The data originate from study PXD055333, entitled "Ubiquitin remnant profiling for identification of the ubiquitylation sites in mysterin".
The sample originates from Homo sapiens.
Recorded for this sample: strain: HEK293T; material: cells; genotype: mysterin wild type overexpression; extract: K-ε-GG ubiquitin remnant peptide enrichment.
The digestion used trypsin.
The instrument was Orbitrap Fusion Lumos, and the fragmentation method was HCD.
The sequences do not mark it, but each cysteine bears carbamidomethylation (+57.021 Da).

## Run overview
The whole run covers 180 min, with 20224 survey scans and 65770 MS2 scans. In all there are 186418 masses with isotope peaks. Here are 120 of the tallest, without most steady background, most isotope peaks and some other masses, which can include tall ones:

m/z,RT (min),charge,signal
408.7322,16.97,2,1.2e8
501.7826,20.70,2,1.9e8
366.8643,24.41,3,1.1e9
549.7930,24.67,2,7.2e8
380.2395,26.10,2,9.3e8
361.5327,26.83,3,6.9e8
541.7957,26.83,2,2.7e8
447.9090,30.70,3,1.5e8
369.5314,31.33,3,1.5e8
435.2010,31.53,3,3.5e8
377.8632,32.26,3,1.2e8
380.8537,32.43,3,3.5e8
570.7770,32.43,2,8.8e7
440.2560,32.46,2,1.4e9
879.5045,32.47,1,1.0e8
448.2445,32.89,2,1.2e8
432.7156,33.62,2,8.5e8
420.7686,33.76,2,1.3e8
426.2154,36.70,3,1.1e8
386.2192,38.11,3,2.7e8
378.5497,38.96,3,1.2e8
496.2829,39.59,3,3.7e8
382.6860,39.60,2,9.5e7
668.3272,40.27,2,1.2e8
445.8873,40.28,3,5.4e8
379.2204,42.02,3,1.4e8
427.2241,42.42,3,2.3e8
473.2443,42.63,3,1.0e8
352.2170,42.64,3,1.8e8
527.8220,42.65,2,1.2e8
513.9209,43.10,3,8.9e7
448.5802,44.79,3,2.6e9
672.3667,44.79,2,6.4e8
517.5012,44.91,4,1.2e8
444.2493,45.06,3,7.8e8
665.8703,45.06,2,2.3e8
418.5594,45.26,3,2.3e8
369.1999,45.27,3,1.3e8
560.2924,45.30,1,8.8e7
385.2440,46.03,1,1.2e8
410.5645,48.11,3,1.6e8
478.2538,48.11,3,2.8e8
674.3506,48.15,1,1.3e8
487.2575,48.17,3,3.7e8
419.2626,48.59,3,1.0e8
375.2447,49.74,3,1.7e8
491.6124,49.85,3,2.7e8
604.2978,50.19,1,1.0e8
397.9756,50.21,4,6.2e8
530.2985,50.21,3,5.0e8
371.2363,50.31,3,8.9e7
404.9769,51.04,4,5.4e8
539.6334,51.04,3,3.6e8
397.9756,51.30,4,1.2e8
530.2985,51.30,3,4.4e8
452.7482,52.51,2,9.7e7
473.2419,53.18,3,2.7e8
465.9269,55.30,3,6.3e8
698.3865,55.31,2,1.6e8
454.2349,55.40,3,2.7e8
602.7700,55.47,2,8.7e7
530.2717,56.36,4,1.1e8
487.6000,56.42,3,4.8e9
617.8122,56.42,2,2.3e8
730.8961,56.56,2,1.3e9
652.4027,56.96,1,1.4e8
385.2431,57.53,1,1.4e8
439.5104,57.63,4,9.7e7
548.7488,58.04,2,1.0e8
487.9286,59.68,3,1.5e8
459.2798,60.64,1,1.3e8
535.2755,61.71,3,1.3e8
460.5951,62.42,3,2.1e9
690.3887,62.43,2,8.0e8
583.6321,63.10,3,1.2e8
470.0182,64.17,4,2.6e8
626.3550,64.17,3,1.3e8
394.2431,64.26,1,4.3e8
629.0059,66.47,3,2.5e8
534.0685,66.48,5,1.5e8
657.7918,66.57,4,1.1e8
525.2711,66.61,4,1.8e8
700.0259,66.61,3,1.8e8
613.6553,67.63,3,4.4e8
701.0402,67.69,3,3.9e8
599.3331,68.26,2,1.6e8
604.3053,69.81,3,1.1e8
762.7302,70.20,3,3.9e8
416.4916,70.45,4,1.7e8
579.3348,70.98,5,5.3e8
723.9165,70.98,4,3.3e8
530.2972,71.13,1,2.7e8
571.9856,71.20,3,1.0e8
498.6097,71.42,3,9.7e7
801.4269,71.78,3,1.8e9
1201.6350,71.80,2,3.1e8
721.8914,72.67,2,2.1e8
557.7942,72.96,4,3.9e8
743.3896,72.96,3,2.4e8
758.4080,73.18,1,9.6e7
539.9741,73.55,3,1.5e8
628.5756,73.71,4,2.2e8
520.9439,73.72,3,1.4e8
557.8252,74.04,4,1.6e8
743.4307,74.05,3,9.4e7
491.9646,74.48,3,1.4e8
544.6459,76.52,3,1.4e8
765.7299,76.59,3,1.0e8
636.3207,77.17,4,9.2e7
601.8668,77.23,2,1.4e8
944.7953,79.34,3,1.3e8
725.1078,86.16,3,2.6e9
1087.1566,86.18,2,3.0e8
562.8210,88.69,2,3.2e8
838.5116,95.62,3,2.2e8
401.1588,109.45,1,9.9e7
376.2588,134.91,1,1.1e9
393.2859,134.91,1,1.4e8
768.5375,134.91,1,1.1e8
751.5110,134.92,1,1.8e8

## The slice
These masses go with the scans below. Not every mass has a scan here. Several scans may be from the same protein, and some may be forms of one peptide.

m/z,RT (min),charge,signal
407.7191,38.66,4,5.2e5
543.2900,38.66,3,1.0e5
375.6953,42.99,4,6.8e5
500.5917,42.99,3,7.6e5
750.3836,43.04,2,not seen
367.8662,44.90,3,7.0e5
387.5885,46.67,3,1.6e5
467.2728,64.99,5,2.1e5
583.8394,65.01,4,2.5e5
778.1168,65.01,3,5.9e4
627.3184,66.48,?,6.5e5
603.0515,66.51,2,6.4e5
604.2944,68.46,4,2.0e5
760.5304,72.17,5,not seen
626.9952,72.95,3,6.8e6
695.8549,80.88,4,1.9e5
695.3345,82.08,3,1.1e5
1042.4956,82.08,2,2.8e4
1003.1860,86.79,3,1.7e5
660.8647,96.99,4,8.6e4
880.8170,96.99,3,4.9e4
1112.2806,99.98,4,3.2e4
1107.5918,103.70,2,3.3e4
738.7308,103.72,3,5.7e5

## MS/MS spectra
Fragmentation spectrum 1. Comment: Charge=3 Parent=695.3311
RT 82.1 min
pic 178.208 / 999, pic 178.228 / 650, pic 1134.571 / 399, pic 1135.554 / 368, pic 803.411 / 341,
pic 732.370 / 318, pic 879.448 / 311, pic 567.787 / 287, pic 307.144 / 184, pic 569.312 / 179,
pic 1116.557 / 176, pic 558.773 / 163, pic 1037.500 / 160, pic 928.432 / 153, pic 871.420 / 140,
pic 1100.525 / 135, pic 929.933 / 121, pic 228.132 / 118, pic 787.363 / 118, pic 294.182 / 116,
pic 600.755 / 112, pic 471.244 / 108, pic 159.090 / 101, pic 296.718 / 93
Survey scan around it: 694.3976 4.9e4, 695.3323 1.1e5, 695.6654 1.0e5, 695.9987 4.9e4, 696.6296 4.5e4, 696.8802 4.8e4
Identified fragments:
y2	294.182
y4	569.312
y5	732.370
y6	879.448
y8	1037.500
y9	1134.571
y9²⁺	567.787
y13²⁺	871.420
b6	787.363
y9-H2O	1116.557
y9-H2O²⁺	558.773
y14-NH3²⁺	928.432
Top hit: NPMK(gg)AMYPGTFYFQFK
Confidence: very high, 99%
Alternatives: none close
From: DNA dC->dU-editing enzyme APOBEC-3C (APOBEC3C, Q9NRW3)

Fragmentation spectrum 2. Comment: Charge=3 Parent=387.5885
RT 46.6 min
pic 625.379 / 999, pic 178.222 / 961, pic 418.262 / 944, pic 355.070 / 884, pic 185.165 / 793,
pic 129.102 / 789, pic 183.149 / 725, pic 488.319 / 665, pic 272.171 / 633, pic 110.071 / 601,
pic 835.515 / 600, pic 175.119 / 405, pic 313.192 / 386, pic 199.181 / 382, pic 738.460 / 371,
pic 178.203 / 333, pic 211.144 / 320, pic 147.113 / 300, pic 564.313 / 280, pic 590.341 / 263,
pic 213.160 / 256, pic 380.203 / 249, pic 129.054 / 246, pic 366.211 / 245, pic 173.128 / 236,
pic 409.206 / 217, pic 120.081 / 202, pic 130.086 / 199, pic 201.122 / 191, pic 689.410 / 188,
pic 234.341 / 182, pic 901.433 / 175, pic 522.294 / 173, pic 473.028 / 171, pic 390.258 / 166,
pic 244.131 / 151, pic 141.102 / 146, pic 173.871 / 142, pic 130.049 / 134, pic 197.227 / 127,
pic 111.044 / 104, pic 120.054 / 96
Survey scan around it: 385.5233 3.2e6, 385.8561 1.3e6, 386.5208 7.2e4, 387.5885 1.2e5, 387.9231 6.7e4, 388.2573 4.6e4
Identified fragments:
y1	147.113
y3	488.319
y4	625.379
y4²⁺	313.192
y5	738.460
y6	835.515
y6²⁺	418.262
b2	213.160
y1-H2O	129.102
y1-NH3	130.086
a2	185.165
int(PLHK(gg))	590.341
int(PLHK(gg)V)	689.410
Imm-H	110.071
Top hit: VLLPLHK(gg)VK
Confidence: very high, 99%
Alternatives: none close
From: Serine/threonine-protein phosphatase 2A 56 kDa regulatory subunit delta isoform (PPP2R5D, Q14738) (or a close relative)

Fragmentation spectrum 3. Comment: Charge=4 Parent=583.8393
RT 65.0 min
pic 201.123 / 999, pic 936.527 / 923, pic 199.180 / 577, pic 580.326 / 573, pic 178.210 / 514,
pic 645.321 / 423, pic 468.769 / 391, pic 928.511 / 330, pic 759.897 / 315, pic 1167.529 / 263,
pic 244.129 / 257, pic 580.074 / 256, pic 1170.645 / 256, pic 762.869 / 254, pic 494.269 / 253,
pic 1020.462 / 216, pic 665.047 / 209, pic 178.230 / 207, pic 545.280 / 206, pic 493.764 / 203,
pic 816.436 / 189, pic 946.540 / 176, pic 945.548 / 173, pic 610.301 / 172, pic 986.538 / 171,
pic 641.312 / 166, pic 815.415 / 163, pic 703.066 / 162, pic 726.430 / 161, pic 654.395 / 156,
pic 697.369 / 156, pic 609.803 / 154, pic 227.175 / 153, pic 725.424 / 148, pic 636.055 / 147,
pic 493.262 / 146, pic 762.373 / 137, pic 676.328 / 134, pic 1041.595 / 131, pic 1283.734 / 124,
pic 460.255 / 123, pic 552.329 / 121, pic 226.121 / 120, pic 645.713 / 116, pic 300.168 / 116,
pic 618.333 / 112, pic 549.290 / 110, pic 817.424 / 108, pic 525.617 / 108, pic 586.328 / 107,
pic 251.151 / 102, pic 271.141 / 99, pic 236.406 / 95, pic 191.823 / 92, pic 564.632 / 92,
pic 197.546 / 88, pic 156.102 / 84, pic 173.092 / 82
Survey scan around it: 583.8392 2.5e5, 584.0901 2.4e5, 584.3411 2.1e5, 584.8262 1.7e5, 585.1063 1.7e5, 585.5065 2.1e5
Identified fragments:
y6	654.395
y9	936.527
y9²⁺	468.769
b2	227.175
b8	928.511
b9	1041.595
y9-NH3²⁺	460.255
a2	199.180
Top hit: ILSTIDRELLK(gg)PNASVALHK
Confidence: high, 90%
Alternatives: none close
From: 26S proteasome regulatory subunit 6B (PSMC4, P43686)

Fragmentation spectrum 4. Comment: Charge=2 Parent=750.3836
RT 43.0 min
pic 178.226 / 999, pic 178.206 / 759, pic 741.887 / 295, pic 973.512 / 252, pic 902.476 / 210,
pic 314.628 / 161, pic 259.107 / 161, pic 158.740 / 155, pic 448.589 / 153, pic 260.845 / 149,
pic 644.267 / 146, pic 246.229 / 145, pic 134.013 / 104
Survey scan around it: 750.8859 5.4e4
Identified fragments:
y6	902.476
y7	973.512
b2-H2O	259.107
Top hit: EFLHAQEEVK(gg)R
Confidence: low, 60%
Alternatives: none close
From: 26S proteasome regulatory subunit 6B (PSMC4, P43686), if the peptide is right

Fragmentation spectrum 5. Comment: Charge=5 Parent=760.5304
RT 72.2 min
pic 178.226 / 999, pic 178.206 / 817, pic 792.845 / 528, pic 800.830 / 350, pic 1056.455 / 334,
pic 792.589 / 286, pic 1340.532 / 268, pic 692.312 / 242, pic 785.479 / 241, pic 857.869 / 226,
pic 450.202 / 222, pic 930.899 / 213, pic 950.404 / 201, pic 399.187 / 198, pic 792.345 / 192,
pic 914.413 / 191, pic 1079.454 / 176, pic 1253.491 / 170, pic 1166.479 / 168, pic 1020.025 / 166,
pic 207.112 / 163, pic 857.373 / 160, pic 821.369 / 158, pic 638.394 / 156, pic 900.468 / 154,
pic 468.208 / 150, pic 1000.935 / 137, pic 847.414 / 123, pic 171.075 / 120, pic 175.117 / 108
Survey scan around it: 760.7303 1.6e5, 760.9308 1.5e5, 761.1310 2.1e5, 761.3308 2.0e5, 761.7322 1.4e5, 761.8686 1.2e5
Identified fragments:
y1	175.117
y4	692.312
y5	821.369
y6	950.404
y7	1079.454
y8	1166.479
y9	1253.491
y10	1340.532
b4	399.187
b5-H2O	468.208
a2	171.075
Top hit: (pyro)-QSVTSFPDADAFHHQVHDDDLLSSSEEECK(gg)DR
Confidence: high, 90%
Alternatives: none close
From: Emerin (EMD, P50402)

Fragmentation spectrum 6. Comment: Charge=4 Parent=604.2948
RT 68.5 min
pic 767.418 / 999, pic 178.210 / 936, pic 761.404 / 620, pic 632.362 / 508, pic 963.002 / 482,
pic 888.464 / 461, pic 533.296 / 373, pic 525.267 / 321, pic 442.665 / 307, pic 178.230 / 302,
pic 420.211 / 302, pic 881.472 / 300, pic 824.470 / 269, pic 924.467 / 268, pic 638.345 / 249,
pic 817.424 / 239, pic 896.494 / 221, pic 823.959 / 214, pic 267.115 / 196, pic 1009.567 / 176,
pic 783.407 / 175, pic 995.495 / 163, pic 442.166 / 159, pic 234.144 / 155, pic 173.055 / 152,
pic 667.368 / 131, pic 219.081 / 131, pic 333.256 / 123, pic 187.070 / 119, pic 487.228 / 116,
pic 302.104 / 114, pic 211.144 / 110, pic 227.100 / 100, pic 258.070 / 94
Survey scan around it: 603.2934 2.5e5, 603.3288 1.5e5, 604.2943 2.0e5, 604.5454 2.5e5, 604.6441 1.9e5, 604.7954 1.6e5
Identified fragments:
y2	234.144
y4	525.267
y5	638.345
y12²⁺	767.418
y13²⁺	823.959
y14²⁺	881.472
y15²⁺	963.002
b2	173.055
Top hit: GDADMYDLPK(gg)KEDALLYQSK
Confidence: low, 60%
Alternatives: GDADMYDLPKK(gg)EDALLYQSK (very low, 30%)
From: Emerin (EMD, P50402)

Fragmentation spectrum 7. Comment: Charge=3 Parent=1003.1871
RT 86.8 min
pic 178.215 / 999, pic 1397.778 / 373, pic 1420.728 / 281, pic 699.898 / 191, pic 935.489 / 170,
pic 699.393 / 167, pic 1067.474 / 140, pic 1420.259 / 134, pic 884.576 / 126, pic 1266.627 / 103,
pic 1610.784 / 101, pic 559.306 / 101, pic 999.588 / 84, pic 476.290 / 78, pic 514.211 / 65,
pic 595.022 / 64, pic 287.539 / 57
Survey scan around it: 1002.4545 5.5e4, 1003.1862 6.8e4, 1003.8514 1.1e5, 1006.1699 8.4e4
Identified fragments:
y6	884.576
y7	999.588
y11	1397.778
y11²⁺	699.393
y21²⁺	1266.627
y24²⁺	1420.259
b5	476.290
b15	1610.784
y11²⁺ 13C	699.898
Top hit: APPPLPPVYSMETETPTAEDIQLLK(gg)R
Confidence: low, 60%
Alternatives: none close
From: Serine/threonine-protein phosphatase 2A 56 kDa regulatory subunit delta isoform (PPP2R5D, Q14738), if the peptide is right

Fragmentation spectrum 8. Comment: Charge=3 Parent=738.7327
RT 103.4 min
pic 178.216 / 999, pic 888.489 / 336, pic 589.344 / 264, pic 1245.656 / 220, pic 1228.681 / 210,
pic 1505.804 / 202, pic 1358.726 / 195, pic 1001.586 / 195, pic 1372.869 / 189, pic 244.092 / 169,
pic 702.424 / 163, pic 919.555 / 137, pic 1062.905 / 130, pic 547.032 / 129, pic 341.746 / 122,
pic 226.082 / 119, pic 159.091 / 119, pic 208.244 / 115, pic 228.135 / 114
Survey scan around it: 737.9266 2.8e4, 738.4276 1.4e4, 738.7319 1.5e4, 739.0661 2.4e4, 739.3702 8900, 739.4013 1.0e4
Identified fragments:
y4	589.344
y5	702.424
y7	888.489
y8	1001.586
y10	1245.656
y11	1358.726
y12	1505.804
b2	244.092
b2-H2O	226.082
Top hit: ENAPAIIFIDEIDAIATK(gg)R
Confidence: high, 90%
Alternatives: none close
From: 26S proteasome regulatory subunit 6B (PSMC4, P43686)

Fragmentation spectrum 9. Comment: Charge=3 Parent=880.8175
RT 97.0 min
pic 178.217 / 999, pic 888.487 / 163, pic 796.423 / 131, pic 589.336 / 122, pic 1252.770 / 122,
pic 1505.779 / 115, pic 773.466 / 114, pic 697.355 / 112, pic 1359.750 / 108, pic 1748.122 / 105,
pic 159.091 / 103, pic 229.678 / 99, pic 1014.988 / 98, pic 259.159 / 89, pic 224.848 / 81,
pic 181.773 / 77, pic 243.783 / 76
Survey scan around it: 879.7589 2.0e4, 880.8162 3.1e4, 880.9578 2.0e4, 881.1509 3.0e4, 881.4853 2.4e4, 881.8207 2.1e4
Identified fragments:
y4	589.336
y6	773.466
y7	888.487
y12	1505.779
Top hit: LAK(gg)ENAPAIIFIDEIDAIATK(gg)R
Confidence: very low, 35%
Alternatives: none close
From: 26S proteasome regulatory subunit 6B (PSMC4, P43686), if the peptide is right

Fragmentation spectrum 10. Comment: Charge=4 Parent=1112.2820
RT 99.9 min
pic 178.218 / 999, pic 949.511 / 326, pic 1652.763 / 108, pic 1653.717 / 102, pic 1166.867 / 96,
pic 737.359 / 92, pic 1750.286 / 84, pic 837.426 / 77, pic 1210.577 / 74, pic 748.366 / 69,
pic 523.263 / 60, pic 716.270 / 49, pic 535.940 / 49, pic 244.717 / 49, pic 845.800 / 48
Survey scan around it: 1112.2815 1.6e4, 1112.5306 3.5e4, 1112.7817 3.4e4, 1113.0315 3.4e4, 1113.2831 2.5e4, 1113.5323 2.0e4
Identified fragments:
y7	748.366
y11	1210.577
y15	1652.763
b5	523.263
b7	737.359
b9	949.511
Top hit: HSNALVDVLPPEADSSIMMLTSDQK(gg)PDVMYADIGGMDIQK
Confidence: low, 60%
Alternatives: none close
From: 26S proteasome regulatory subunit 6B (PSMC4, P43686), if the peptide is right

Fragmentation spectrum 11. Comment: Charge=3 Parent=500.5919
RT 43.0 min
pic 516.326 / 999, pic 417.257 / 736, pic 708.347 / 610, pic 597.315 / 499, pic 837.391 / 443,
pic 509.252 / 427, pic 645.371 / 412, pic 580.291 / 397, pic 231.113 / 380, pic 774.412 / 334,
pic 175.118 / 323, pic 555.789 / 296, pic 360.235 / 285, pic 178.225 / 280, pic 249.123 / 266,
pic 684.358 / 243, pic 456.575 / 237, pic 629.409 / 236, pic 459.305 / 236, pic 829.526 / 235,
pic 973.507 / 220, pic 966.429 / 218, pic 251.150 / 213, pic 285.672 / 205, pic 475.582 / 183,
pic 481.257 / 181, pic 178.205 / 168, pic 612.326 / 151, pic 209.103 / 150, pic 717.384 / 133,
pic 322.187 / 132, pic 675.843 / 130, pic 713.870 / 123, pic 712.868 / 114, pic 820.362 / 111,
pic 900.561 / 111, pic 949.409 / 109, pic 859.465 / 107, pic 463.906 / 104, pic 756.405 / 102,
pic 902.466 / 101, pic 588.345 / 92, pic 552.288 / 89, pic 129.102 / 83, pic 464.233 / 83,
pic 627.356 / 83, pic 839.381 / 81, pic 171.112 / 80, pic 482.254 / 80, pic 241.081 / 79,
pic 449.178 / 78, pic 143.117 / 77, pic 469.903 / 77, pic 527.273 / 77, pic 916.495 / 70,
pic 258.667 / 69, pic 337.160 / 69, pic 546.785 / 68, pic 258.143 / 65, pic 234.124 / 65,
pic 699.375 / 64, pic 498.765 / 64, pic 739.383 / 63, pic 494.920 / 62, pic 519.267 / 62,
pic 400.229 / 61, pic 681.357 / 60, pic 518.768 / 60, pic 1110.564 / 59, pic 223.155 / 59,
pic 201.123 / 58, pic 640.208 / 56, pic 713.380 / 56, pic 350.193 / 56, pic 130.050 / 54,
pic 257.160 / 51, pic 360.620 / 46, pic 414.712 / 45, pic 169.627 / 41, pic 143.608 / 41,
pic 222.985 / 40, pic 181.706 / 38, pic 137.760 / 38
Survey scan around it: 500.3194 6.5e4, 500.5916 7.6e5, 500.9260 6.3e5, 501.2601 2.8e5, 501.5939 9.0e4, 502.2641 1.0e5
Identified fragments:
y1	175.118
y2	417.257
y3	516.326
y3²⁺	258.667
y4	645.371
y5	774.412
y6	902.466
y7	973.507
y8	1110.564
y8²⁺	555.789
y9²⁺	612.326
y2-NH3	400.229
y4-H2O	627.356
y5-H2O	756.405
y8-H2O²⁺	546.785
b4-H2O	509.252
b5-H2O	580.291
b6-H2O	708.347
b7-H2O	837.391
b8-H2O	966.429
a2	249.123
p-NH3³⁺	494.920
int(HA)	209.103
int(LH-CO)	223.155
int(LH)	251.150
int(LHA)	322.187
int(HAQ)	337.160
Top hit: EFLHAQEEVK(gg)R
Confidence: very high, 99%
Alternatives: none close
From: 26S proteasome regulatory subunit 6B (PSMC4, P43686)

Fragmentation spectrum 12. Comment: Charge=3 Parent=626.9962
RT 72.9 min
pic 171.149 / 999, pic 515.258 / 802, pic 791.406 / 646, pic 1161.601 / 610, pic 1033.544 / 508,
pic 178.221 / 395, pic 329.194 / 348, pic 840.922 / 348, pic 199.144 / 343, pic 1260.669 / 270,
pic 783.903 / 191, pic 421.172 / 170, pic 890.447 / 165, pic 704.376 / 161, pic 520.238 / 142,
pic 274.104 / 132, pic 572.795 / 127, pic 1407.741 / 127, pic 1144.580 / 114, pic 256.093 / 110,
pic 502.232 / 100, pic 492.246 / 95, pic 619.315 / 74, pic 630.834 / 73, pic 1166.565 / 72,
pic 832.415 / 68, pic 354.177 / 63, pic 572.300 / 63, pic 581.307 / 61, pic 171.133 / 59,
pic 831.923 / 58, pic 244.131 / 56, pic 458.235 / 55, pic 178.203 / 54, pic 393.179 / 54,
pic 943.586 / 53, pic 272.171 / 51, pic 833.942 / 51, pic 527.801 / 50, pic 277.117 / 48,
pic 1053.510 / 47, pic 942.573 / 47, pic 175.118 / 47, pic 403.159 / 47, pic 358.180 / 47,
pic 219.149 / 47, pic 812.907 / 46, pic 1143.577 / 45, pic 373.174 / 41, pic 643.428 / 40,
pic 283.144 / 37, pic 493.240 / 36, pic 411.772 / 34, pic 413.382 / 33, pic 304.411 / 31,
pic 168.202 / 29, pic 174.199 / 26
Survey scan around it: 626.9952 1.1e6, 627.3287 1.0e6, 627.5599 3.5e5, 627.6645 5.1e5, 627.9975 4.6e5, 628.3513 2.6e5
Identified fragments:
y1	175.118
y2	272.171
y3	329.194
y4	458.235
y5	515.258
y7	791.406
y8	1033.544
y9	1161.601
y9²⁺	581.307
y10	1260.669
y10²⁺	630.834
y11	1407.741
y11²⁺	704.376
y14²⁺	840.922
y15²⁺	890.447
b2	199.144
b6	619.315
y9-H2O	1143.577
y9-NH3	1144.580
y9-H2O²⁺	572.300
y9-NH3²⁺	572.795
y14-H2O²⁺	831.923
y14-NH3²⁺	832.415
a2	171.149
int(VGS)	244.131
int(GSE-H2O)	256.093
int(GSE)	274.104
int(EF)	277.117
int(VGSE)	373.174
int(GSEF)	421.172
Top hit: VVGSEFVQK(gg)YLGEGPR
Confidence: very high, 99%
Alternatives: none close
From: 26S proteasome regulatory subunit 6B (PSMC4, P43686)

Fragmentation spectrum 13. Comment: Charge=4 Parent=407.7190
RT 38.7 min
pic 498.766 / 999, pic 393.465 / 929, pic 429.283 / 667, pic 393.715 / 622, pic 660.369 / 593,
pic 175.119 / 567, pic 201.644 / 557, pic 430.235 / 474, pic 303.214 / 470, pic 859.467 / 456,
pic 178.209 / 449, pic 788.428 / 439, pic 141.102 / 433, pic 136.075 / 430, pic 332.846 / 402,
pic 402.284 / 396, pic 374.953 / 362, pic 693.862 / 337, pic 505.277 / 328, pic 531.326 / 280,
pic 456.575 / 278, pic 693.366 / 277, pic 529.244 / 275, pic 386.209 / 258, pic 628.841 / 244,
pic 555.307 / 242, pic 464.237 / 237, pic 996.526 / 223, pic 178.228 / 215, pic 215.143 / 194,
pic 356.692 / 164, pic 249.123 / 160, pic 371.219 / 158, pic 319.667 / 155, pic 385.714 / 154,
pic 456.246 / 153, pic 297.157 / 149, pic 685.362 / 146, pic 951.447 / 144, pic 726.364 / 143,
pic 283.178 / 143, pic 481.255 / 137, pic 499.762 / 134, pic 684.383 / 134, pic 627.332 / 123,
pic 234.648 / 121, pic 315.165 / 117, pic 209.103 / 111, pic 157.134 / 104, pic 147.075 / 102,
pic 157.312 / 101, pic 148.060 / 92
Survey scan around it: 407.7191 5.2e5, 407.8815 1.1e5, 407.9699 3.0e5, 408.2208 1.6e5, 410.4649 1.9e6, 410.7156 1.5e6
Identified fragments:
y1	175.119
y2	303.214
y3	402.284
y3²⁺	201.644
y4	531.326
y5	660.369
y6	788.428
y7	859.467
y7²⁺	430.235
y8	996.526
y8²⁺	498.766
y8³⁺	332.846
y9²⁺	555.307
y10²⁺	628.841
y11²⁺	693.366
y6-H2O²⁺	385.714
y6-NH3²⁺	386.209
int(HA)	209.103
y11²⁺ 13C	693.862
Top hit: K(gg)EFLHAQEEVKR
Confidence: very high, 99%
Alternatives: none close
From: 26S proteasome regulatory subunit 6B (PSMC4, P43686)

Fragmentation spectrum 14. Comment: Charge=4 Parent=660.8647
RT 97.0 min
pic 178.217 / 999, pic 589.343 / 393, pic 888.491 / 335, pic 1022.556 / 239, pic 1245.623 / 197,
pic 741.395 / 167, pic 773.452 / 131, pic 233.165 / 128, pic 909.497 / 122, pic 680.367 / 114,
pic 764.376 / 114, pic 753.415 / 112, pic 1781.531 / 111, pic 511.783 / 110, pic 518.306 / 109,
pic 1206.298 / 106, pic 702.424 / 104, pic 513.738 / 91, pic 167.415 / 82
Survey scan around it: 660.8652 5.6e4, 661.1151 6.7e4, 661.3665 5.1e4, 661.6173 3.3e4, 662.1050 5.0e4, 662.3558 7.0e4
Identified fragments:
y3	518.306
y4	589.343
y5	702.424
y6	773.452
y7	888.491
y10	1245.623
y12²⁺	753.415
b6	741.395
b8	909.497
b9	1022.556
b9²⁺	511.783
Top hit: LAK(gg)ENAPAIIFIDEIDAIATK(gg)R
Confidence: very low, 35%
Alternatives: none close
From: 26S proteasome regulatory subunit 6B (PSMC4, P43686), if the peptide is right

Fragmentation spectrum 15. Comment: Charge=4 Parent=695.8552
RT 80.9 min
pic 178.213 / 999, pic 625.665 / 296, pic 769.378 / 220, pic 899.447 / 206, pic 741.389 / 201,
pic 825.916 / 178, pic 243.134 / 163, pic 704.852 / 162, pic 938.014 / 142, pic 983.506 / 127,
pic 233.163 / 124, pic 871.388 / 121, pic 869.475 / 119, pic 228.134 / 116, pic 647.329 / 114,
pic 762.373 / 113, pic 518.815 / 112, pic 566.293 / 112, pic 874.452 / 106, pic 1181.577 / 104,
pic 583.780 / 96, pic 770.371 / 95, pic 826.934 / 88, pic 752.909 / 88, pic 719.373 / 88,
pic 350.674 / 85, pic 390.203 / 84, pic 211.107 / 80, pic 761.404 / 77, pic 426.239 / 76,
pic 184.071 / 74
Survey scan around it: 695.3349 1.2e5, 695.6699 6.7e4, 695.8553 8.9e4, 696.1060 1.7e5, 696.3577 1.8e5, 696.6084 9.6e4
Identified fragments:
y5	647.329
y9	1181.577
y11²⁺	704.852
y12²⁺	769.378
y13²⁺	825.916
y14²⁺	899.447
b5	741.389
b7	983.506
int(LEF)	390.203
Top hit: K(gg)LQQELEFLEVQEEYIKDEQK
Confidence: high, 90%
Alternatives: none close
From: 26S proteasome regulatory subunit 6B (PSMC4, P43686)

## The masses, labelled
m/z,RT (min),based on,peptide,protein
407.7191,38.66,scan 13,K(gg)EFLHAQEEVKR,PSMC4
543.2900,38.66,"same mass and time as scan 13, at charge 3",K(gg)EFLHAQEEVKR,PSMC4
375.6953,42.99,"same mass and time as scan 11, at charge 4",EFLHAQEEVK(gg)R,PSMC4
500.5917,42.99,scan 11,EFLHAQEEVK(gg)R,PSMC4
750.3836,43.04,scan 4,EFLHAQEEVK(gg)R (uncertain),"PSMC4, if the peptide is right"
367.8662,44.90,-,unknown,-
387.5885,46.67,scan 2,VLLPLHK(gg)VK,PPP2R5D (or a close relative)
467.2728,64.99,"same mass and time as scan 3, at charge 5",ILSTIDRELLK(gg)PNASVALHK,PSMC4
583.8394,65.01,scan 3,ILSTIDRELLK(gg)PNASVALHK,PSMC4
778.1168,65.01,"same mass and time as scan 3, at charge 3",ILSTIDRELLK(gg)PNASVALHK,PSMC4
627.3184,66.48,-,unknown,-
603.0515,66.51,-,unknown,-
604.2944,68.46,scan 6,GDADMYDLPK(gg)KEDALLYQSK (site uncertain),EMD
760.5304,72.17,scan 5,(pyro)-QSVTSFPDADAFHHQVHDDDLLSSSEEECK(gg)DR,EMD
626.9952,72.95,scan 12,VVGSEFVQK(gg)YLGEGPR,PSMC4
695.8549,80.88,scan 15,K(gg)LQQELEFLEVQEEYIKDEQK,PSMC4
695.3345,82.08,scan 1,NPMK(gg)AMYPGTFYFQFK,APOBEC3C
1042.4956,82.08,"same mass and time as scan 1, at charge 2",NPMK(gg)AMYPGTFYFQFK,APOBEC3C
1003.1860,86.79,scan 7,APPPLPPVYSMETETPTAEDIQLLK(gg)R (uncertain),"PPP2R5D, if the peptide is right"
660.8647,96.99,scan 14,LAK(gg)ENAPAIIFIDEIDAIATK(gg)R (only a guess),"PSMC4, if the peptide is right"
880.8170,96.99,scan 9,LAK(gg)ENAPAIIFIDEIDAIATK(gg)R (only a guess),"PSMC4, if the peptide is right"
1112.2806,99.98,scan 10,HSNALVDVLPPEADSSIMMLTSDQK(gg)PDVMYADIGGMDIQK (uncertain),"PSMC4, if the peptide is right"
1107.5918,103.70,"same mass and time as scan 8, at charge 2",ENAPAIIFIDEIDAIATK(gg)R,PSMC4
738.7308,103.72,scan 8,ENAPAIIFIDEIDAIATK(gg)R,PSMC4

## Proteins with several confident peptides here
- Scans 3, 8, 11, 12, 13 and 15: 6 peptides of 26S proteasome regulatory subunit 6B (PSMC4, P43686). These scans cover residues 46-66, 70-81, 115-134, 230-245 and 256-274 of its 418 residues. Scans 4, 9, 10 and 14 may belong here too.
- Scans 5 and 6: 2 peptides of Emerin (EMD, P50402). These scans cover residues 69-88 and 119-150 of its 254 residues.